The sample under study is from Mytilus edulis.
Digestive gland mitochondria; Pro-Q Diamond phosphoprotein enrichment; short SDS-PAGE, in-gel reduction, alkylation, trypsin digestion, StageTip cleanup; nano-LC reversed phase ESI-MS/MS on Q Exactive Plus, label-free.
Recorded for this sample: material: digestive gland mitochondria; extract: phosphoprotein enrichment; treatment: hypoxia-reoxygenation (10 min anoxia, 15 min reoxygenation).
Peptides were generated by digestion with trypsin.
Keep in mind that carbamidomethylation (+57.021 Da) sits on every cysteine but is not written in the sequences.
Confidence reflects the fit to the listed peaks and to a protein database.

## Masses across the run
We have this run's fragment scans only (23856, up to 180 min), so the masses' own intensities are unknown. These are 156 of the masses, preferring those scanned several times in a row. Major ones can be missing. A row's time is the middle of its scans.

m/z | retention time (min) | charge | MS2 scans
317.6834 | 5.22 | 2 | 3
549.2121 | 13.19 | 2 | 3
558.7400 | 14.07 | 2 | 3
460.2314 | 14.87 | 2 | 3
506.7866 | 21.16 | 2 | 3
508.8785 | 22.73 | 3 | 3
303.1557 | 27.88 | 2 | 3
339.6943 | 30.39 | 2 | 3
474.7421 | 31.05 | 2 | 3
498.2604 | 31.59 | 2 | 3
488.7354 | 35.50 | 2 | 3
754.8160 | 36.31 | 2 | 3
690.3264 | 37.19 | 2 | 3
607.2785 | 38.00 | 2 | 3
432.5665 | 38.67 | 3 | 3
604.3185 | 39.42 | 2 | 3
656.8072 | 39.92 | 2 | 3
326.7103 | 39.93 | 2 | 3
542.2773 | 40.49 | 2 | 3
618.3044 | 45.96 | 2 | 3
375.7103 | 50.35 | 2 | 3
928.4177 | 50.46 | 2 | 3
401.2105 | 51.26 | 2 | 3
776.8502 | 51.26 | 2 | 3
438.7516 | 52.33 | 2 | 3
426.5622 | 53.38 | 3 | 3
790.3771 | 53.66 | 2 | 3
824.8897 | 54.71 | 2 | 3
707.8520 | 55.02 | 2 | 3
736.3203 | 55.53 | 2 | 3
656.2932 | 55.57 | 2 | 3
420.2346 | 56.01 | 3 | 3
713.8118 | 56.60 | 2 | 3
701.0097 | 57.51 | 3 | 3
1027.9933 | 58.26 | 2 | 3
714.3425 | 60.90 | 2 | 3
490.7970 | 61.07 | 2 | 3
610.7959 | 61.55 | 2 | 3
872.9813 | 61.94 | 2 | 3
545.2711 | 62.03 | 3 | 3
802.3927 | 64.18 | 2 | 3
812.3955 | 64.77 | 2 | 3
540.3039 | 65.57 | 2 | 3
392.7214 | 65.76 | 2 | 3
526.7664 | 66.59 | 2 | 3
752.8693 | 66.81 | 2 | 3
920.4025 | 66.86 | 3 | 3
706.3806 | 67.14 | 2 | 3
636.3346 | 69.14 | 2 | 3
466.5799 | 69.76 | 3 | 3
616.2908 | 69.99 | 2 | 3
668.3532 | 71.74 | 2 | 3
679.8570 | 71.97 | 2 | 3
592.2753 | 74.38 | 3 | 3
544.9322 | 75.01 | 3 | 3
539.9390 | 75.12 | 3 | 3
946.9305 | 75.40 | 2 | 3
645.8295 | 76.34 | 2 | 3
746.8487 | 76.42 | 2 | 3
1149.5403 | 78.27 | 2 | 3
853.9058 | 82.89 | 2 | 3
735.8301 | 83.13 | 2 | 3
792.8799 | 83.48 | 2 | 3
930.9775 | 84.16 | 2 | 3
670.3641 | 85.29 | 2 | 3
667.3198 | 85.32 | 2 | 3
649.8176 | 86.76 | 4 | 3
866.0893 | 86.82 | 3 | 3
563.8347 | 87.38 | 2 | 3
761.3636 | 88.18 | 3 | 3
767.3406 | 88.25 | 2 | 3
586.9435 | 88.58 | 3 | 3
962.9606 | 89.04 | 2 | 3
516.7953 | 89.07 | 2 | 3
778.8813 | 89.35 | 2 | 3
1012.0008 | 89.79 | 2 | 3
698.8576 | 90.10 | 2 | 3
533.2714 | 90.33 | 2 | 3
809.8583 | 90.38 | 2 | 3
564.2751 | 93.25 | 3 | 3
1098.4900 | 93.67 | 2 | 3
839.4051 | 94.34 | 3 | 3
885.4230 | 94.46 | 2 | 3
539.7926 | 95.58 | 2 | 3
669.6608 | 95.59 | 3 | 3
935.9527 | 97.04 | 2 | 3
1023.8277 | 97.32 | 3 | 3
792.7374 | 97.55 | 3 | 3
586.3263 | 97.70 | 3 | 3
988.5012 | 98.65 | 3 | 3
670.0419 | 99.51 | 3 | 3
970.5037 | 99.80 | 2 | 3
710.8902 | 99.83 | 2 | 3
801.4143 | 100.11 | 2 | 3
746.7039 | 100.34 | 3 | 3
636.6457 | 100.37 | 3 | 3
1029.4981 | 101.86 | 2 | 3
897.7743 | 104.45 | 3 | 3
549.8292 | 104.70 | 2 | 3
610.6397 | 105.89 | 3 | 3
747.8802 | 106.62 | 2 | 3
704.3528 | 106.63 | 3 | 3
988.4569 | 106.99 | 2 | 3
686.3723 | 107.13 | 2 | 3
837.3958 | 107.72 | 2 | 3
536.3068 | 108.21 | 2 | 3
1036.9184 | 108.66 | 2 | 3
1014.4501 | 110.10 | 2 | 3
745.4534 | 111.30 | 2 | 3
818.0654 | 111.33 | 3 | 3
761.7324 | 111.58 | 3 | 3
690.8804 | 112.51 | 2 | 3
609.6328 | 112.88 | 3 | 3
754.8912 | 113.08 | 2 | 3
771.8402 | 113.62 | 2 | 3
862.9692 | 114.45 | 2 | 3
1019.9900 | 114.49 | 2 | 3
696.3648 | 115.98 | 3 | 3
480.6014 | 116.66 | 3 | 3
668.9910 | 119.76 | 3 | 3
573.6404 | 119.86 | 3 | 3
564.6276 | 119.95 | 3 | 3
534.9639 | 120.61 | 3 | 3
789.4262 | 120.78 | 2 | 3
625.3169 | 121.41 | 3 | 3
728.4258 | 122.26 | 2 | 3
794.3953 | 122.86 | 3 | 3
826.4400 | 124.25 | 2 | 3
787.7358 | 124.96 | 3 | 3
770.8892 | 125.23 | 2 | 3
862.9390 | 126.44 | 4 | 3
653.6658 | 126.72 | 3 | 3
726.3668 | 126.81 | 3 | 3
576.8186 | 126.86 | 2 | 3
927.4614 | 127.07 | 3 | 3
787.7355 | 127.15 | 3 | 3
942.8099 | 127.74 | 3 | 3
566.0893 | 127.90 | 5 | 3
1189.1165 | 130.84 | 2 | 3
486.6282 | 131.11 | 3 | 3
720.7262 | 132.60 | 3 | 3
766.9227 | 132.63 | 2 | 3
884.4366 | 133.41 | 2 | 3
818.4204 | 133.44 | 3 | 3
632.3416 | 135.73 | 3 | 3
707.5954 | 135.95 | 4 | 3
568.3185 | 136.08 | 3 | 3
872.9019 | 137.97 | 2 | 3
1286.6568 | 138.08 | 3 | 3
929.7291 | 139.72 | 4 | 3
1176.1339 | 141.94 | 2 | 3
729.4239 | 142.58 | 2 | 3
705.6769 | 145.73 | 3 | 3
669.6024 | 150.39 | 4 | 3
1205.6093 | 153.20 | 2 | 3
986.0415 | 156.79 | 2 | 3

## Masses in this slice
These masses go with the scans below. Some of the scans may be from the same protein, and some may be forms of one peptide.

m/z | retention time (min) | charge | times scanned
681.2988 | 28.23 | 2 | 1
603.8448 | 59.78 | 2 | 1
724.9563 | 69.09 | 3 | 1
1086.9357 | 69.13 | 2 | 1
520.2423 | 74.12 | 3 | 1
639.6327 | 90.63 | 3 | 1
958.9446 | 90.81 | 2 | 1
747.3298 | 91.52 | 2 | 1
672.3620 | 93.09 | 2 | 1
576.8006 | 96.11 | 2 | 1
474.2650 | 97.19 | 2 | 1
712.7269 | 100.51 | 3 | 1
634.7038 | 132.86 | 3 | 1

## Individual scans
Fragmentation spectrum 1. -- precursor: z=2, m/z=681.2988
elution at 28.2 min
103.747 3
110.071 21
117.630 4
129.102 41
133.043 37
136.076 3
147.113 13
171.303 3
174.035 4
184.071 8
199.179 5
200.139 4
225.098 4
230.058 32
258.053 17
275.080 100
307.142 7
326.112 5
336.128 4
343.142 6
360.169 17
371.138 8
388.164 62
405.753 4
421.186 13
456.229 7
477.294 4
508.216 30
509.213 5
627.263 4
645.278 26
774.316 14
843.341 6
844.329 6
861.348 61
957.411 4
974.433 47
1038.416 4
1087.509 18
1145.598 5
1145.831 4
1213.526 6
Rank 1: CNLLSEHSNCK - 99%
Peak identities: 147.113 = y(1) | 307.142 = y(2) | 421.186 = y(3) | 508.216 = y(4) | 645.278 = y(5) | 774.316 = y(6) | 861.348 = y(7) | 974.433 = y(8) | 1087.509 = y(9) | 275.080 = b(2) | 388.164 = b(3) | 129.102 = y(1)-H2O | 627.263 = y(5)-H2O | 843.341 = y(7)-H2O | 844.329 = y(7)-NH3 | 957.411 = y(8)-NH3 | 258.053 = b(2)-NH3 | 371.138 = b(3)-NH3 | 133.043 = a(1) | 360.169 = a(3) | 225.098 = internal-HS | 110.071 = Imm-H

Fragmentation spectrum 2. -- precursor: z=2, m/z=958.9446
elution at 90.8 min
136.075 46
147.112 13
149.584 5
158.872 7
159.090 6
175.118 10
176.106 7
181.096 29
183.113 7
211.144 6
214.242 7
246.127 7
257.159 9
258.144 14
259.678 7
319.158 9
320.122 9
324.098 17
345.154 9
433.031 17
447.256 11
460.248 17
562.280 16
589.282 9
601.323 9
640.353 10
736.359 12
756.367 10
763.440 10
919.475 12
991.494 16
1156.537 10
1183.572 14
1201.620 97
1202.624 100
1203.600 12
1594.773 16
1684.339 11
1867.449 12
Rank 1: YCSTGFPIGCLVDKDGK - 90%
Peak identities: 147.112 = y(1) | 319.158 = y(3) | 447.256 = y(4) | 562.280 = y(5) | 991.494 = y(9) | 1201.620 = y(11) | 601.323 = y(11)(2+) | 324.098 = b(2) | 136.075 = Imm-Y | 1202.624 = y(11)+i

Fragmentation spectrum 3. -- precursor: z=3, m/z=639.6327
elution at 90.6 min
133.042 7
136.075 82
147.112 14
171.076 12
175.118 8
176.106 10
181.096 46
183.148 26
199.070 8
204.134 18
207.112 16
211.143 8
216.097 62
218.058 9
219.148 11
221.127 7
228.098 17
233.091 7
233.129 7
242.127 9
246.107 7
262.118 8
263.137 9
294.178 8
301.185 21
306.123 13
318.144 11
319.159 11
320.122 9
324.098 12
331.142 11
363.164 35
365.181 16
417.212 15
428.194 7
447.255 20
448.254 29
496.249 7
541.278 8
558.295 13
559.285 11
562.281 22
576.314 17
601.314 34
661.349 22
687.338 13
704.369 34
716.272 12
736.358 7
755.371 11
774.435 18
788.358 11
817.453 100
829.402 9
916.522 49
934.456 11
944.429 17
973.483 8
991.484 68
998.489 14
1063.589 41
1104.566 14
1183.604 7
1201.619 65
The same neutral mass as scan 2, in a different charge state and at about the same time. Recurring here: that scan's b(2), y(1), y(3), y(4), y(5), y(9), y(11) and y(11)(2+).
Rank 1: YCSTGFPIGCLVDKDGK - 99%
Peak identities: 147.112 = y(1) | 204.134 = y(2) | 319.159 = y(3) | 447.255 = y(4) | 562.281 = y(5) | 661.349 = y(6) | 774.435 = y(7) | 934.456 = y(8) | 991.484 = y(9) | 496.249 = y(9)(2+) | 1104.566 = y(10) | 1201.619 = y(11) | 601.314 = y(11)(2+) | 324.098 = b(2) | 716.272 = b(6) | 973.483 = y(9)-H2O | 1183.604 = y(11)-H2O | 228.098 = internal-STG-H2O | 246.107 = internal-STG | 331.142 = internal-IGC | 428.194 = internal-PIGC | 541.278 = internal-PIGCL | 133.042 = Imm-C(cam) | 136.075 = Imm-Y
Apparently also in the isolation window: TNFVLQQFGPK, 2+, precursor 639.84. Ions: 216.097 = b(2) | 301.185 = y(3) | 363.164 = b(3) | 448.254 = y(4) | 576.314 = y(5) | 704.369 = y(6) | 817.453 = y(7) | 916.522 = y(8) | 1063.589 = y(9)

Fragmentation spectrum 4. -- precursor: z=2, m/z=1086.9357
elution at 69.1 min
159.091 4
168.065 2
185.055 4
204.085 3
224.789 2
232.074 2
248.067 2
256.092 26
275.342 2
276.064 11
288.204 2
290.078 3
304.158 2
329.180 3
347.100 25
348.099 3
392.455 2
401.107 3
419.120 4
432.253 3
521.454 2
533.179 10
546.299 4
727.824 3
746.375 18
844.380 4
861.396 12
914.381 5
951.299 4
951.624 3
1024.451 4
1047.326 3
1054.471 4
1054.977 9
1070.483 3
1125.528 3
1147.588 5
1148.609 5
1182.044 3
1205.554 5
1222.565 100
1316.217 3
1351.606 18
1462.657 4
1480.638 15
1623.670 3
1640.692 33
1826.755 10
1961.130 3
Rank 1: DCAWCEEPTYDAENKER - 99%
Peak identities: 304.158 = y(2) | 432.253 = y(3) | 546.299 = y(4) | 746.375 = y(6) | 861.396 = y(7) | 1024.451 = y(8) | 1125.528 = y(9) | 1222.565 = y(10) | 1351.606 = y(11) | 1480.638 = y(12) | 1640.692 = y(13) | 1826.755 = y(14) | 276.064 = b(2) | 347.100 = b(3) | 533.179 = b(4) | 951.299 = b(7) | 844.380 = y(7)-NH3 | 1205.554 = y(10)-NH3 | 1462.657 = y(12)-H2O | 1623.670 = y(13)-NH3 | 248.067 = a(2) | 232.074 = internal-CA | 290.078 = internal-CE | 401.107 = internal-CEE-H2O | 419.120 = internal-CEE | 159.091 = Imm-W

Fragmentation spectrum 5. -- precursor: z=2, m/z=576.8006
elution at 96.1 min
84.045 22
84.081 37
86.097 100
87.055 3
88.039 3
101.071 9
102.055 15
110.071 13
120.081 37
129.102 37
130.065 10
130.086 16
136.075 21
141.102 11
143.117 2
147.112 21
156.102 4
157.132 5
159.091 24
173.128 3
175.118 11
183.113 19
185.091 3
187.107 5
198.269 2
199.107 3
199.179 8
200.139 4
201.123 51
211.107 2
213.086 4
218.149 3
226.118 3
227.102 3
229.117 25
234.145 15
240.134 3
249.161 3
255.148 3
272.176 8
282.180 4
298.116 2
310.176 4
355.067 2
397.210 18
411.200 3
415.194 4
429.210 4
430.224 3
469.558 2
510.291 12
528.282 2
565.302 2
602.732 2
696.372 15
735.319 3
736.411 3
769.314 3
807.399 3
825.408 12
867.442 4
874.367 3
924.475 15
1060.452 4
Rank 1: EVVEWLYSK - 99%
Peak identities: 147.112 = y(1) | 234.145 = y(2) | 397.210 = y(3) | 510.291 = y(4) | 696.372 = y(5) | 825.408 = y(6) | 924.475 = y(7) | 229.117 = b(2) | 129.102 = y(1)-H2O | 130.086 = y(1)-NH3 | 807.399 = y(6)-H2O | 211.107 = b(2)-H2O | 310.176 = b(3)-H2O | 102.055 = a(1) | 201.123 = a(2) | 411.200 = internal-EWL-H2O | 415.194 = internal-VEW | 429.210 = internal-EWL | 528.282 = internal-VEWL | 84.045 = Imm-E-H2O | 84.081 = Imm-K-NH3 | 86.097 = Imm-L/I | 136.075 = Imm-Y | 159.091 = Imm-W

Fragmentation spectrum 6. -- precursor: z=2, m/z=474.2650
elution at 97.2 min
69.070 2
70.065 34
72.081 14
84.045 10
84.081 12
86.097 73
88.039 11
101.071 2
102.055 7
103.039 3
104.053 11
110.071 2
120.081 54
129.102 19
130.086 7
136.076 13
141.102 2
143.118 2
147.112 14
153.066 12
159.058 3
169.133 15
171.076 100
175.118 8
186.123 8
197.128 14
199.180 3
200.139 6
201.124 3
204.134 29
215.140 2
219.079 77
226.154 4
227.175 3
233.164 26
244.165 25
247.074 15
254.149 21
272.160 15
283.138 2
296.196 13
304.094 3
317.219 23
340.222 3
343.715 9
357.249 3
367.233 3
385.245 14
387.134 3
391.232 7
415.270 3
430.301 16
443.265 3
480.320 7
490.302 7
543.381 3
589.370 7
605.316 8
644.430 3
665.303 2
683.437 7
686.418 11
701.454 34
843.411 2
Rank 1: DMGTILLGK - 99%
Peak identities: 147.112 = y(1) | 204.134 = y(2) | 317.219 = y(3) | 430.301 = y(4) | 543.381 = y(5) | 644.430 = y(6) | 701.454 = y(7) | 247.074 = b(2) | 304.094 = b(3) | 129.102 = y(1)-H2O | 130.086 = y(1)-NH3 | 186.123 = y(2)-H2O | 683.437 = y(7)-H2O | 387.134 = b(4)-H2O | 88.039 = a(1) | 219.079 = a(2) | 254.149 = internal-GTI-H2O | 272.160 = internal-GTI | 385.245 = internal-GTIL | 84.081 = Imm-K-NH3 | 86.097 = Imm-L/I | 104.053 = Imm-M

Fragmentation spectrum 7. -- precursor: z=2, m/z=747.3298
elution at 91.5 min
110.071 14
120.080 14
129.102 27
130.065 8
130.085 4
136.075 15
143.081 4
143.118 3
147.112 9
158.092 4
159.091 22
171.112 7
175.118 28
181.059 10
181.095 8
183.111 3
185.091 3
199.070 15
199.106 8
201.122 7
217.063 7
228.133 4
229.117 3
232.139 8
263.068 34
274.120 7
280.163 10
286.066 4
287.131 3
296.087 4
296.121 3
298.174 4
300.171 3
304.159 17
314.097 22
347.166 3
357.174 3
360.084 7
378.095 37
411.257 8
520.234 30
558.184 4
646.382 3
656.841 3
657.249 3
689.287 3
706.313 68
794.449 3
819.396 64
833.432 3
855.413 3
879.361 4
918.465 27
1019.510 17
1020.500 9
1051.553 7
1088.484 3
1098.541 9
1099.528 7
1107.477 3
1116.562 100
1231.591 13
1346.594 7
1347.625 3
Rank 1: M[+15.9949]DDPTVLWSEER - 99%
Peak identities: 175.118 = y(1) | 304.159 = y(2) | 520.234 = y(4) | 706.313 = y(5) | 819.396 = y(6) | 918.465 = y(7) | 1019.510 = y(8) | 1116.562 = y(9) | 1231.591 = y(10) | 263.068 = b(2) | 378.095 = b(3) | 158.092 = y(1)-NH3 | 287.131 = y(2)-NH3 | 689.287 = y(5)-NH3 | 1099.528 = y(9)-NH3 | 199.070 = b(2)-CH4SO | 314.097 = b(3)-CH4SO | 360.084 = b(3)-H2O | 558.184 = b(5)-H2O | 657.249 = b(6)-H2O | 171.112 = internal-PT-CO | 181.095 = internal-PT-H2O | 183.111 = internal-TV-H2O | 199.106 = internal-PT | 201.122 = internal-TV | 280.163 = internal-PTV-H2O | 298.174 = internal-PTV | 300.171 = internal-LW | 411.257 = internal-PTVL | 159.091 = Imm-W

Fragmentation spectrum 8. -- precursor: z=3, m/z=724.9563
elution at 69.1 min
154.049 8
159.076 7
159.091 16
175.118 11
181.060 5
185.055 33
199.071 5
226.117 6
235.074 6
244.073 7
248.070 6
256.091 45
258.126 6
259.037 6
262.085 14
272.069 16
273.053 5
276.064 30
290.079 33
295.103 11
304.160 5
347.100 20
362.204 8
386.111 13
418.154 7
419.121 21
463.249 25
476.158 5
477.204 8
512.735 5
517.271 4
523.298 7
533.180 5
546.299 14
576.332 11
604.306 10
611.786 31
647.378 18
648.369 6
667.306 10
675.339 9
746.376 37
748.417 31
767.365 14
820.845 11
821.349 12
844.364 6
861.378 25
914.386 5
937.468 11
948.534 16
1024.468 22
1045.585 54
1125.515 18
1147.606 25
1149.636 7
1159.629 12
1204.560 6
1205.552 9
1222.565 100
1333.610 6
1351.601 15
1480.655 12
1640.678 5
The same neutral mass as scan 4, in a different charge state and at about the same time. The peaks in common include scan 4's y(4), y(6), y(8), y(9), y(10), y(11), y(12) and y(13).
Rank 1: DCAWCEEPTYDAENKER - 99%
Peak identities: 175.118 = y(1) | 304.160 = y(2) | 546.299 = y(4) | 675.339 = y(5) | 746.376 = y(6) | 1024.468 = y(8) | 512.735 = y(8)(2+) | 1125.515 = y(9) | 1222.565 = y(10) | 611.786 = y(10)(2+) | 1351.601 = y(11) | 1480.655 = y(12) | 1640.678 = y(13) | 820.845 = y(13)(2+) | 276.064 = b(2) | 347.100 = b(3) | 533.180 = b(4) | 1204.560 = y(10)-H2O | 667.306 = y(11)-H2O(2+) | 248.070 = a(2) | 262.085 = internal-CE-CO | 272.069 = internal-CE-H2O | 290.079 = internal-CE | 418.154 = internal-CAW | 419.121 = internal-CEE | 476.158 = internal-WCE | 159.091 = Imm-W | 821.349 = y(13)(2+)+i

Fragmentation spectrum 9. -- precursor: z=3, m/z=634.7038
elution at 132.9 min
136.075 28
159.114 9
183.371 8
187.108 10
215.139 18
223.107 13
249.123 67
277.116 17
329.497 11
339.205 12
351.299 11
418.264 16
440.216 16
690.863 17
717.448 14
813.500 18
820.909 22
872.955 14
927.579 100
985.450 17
Rank 1: FEIQDTLKPISIVTGLK - 90%
Peak identities: 159.114 = y(3)(2+) | 418.264 = y(4) | 717.448 = y(7) | 927.579 = y(9) | 813.500 = y(15)(2+) | 277.116 = b(2) | 249.123 = a(2) | 215.139 = internal-TL

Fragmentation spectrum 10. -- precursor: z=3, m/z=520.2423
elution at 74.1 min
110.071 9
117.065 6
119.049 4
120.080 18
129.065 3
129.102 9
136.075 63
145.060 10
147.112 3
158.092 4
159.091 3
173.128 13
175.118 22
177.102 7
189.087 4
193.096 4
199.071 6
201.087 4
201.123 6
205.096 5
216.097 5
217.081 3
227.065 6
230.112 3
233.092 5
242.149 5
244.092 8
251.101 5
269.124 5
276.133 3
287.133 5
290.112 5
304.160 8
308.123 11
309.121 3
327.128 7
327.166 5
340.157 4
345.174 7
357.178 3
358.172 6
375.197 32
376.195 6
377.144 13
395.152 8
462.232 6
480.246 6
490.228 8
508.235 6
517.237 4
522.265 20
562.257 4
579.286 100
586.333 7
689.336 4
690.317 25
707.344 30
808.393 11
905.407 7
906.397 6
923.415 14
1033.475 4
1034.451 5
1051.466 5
Rank 1: no reliable match

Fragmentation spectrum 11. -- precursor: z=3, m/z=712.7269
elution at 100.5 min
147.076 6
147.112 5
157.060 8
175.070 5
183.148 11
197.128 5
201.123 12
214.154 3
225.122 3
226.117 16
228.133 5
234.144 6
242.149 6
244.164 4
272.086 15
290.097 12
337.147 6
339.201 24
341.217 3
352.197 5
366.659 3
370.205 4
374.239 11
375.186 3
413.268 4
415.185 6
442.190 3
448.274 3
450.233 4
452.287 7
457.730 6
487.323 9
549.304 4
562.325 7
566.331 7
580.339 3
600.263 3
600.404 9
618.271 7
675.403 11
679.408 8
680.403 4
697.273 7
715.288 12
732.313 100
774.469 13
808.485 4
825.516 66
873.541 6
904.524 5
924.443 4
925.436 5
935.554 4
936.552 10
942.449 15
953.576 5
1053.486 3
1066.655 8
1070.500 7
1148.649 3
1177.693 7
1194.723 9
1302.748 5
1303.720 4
Rank 1: DGTKTDNPIQLQPQLINLK - 99%
Peak identities: 147.112 = y(1) | 374.239 = y(3) | 487.323 = y(4) | 244.164 = y(4)(2+) | 600.404 = y(5) | 825.516 = y(7) | 953.576 = y(8) | 1066.655 = y(9) | 1194.723 = y(10) | 618.271 = b(6) | 732.313 = b(7) | 366.659 = b(7)(2+) | 415.185 = b(8)(2+) | 942.449 = b(9) | 1070.500 = b(10) | 808.485 = y(7)-NH3 | 936.552 = y(8)-NH3 | 1177.693 = y(10)-NH3 | 600.263 = b(6)-H2O | 715.288 = b(7)-NH3 | 924.443 = b(9)-H2O | 1053.486 = b(10)-NH3 | 214.154 = internal-IQ-CO | 226.117 = internal-QP | 228.133 = internal-IN | 242.149 = internal-IQ | 339.201 = internal-PIQ | 341.217 = internal-LIN | 370.205 = internal-QLQ | 452.287 = internal-PIQL | 566.331 = internal-PQLIN | 580.339 = internal-PIQLQ | 679.408 = internal-PQLINL

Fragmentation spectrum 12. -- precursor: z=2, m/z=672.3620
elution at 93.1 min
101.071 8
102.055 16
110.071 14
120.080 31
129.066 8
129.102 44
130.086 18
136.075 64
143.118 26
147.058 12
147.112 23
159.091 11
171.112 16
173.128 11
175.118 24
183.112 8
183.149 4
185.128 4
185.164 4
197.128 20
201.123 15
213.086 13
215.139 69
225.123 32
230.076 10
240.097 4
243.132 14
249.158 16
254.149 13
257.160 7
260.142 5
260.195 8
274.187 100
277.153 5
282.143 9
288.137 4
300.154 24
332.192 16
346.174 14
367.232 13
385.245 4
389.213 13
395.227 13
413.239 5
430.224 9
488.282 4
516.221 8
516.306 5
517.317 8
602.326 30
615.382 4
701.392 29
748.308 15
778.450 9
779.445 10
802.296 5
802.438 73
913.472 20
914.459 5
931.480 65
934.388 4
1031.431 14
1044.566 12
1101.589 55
Rank 1: ELGLETVNVDVR - 99%
Peak identities: 175.118 = y(1) | 274.187 = y(2) | 389.213 = y(3) | 488.282 = y(4) | 602.326 = y(5) | 701.392 = y(6) | 802.438 = y(7) | 931.480 = y(8) | 1044.566 = y(9) | 1101.589 = y(10) | 243.132 = b(2) | 300.154 = b(3) | 413.239 = b(4) | 257.160 = y(2)-NH3 | 913.472 = y(8)-H2O | 914.459 = y(8)-NH3 | 225.123 = b(2)-H2O | 282.143 = b(3)-H2O | 395.227 = b(4)-H2O | 102.055 = a(1) | 215.139 = a(2) | 385.245 = a(4) | 143.118 = internal-LG-CO | 171.112 = internal-LG | 173.128 = internal-TV-CO | 183.112 = internal-TV-H2O | 201.123 = internal-TV

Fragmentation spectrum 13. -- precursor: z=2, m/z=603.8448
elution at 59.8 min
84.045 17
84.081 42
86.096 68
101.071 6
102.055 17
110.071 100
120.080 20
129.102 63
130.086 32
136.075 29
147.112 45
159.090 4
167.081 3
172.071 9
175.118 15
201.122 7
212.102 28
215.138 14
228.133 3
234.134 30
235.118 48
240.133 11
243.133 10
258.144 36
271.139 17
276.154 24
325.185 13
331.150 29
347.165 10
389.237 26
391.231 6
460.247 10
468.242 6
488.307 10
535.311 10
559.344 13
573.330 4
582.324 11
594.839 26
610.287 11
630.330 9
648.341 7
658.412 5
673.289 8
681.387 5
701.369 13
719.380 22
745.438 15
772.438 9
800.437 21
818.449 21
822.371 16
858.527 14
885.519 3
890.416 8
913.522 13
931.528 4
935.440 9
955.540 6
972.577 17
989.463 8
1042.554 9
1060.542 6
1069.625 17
Rank 1: QYVRTAVLEK - 98%
Peak identities: 147.112 = y(1) | 276.154 = y(2) | 389.237 = y(3) | 488.307 = y(4) | 559.344 = y(5) | 648.341 = b(5) | 719.380 = b(6) | 818.449 = b(7) | 931.528 = b(8) | 129.102 = y(1)-H2O | 130.086 = y(1)-NH3 | 258.144 = y(2)-H2O | 630.330 = b(5)-H2O | 701.369 = b(6)-H2O | 800.437 = b(7)-H2O | 913.522 = b(8)-H2O | 1042.554 = b(9)-H2O | 101.071 = a(1) | 594.839 = precursor-H2O(2+) | 84.045 = Imm-E-H2O | 84.081 = Imm-K-NH3 | 86.096 = Imm-L/I | 102.055 = Imm-E | 136.075 = Imm-Y

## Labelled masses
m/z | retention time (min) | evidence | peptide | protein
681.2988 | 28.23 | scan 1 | CNLLSEHSNCK | Integrin beta (A0A8S3SKP9)
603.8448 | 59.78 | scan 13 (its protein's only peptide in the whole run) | QYVRTAVLEK | SGNH hydrolase-type esterase domain-containing protein (A0A8S3UJF8) (rests on one peptide)
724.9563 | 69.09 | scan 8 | DCAWCEEPTYDAENKER | Integrin beta (A0A8S3SKP9)
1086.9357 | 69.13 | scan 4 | DCAWCEEPTYDAENKER | Integrin beta (A0A8S3SKP9)
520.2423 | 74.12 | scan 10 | unknown | -
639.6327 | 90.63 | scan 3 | YCSTGFPIGCLVDKDGK | Transmembrane 9 superfamily member (A0A8S3V8G7)
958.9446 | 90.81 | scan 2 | YCSTGFPIGCLVDKDGK | Transmembrane 9 superfamily member (A0A8S3V8G7)
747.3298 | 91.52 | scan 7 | M[+15.9949]DDPTVLWSEER | ERF3 (A0A8S3URJ0)
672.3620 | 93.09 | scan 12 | ELGLETVNVDVR | SRCR domain-containing protein (A0A8S3SWP0)
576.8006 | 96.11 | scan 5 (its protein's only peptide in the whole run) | EVVEWLYSK | SAM domain-containing protein (A0A8S3PUS3) (rests on one peptide)
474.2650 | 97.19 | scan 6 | DMGTILLGK | ERF3 (A0A8S3URJ0)
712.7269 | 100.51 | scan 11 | DGTKTDNPIQLQPQLINLK | Integrin beta (A0A8S3SKP9)
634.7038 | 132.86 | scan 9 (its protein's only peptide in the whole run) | FEIQDTLKPISIVTGLK | Vitellogenin domain-containing protein (A0A8S3TZR4) (rests on one peptide)

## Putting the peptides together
- Scans 1, 4, 8 and 11: 3 peptides of Integrin beta (MEDL_31186, A0A8S3SKP9). These scans cover residues 77-104 and 125-143 of its 232 residues.
- Scans 6 and 7: 2 peptides of ERF3 (MEDL_60514, A0A8S3URJ0). These scans cover residues 307-318 and 401-409 of its 586 residues.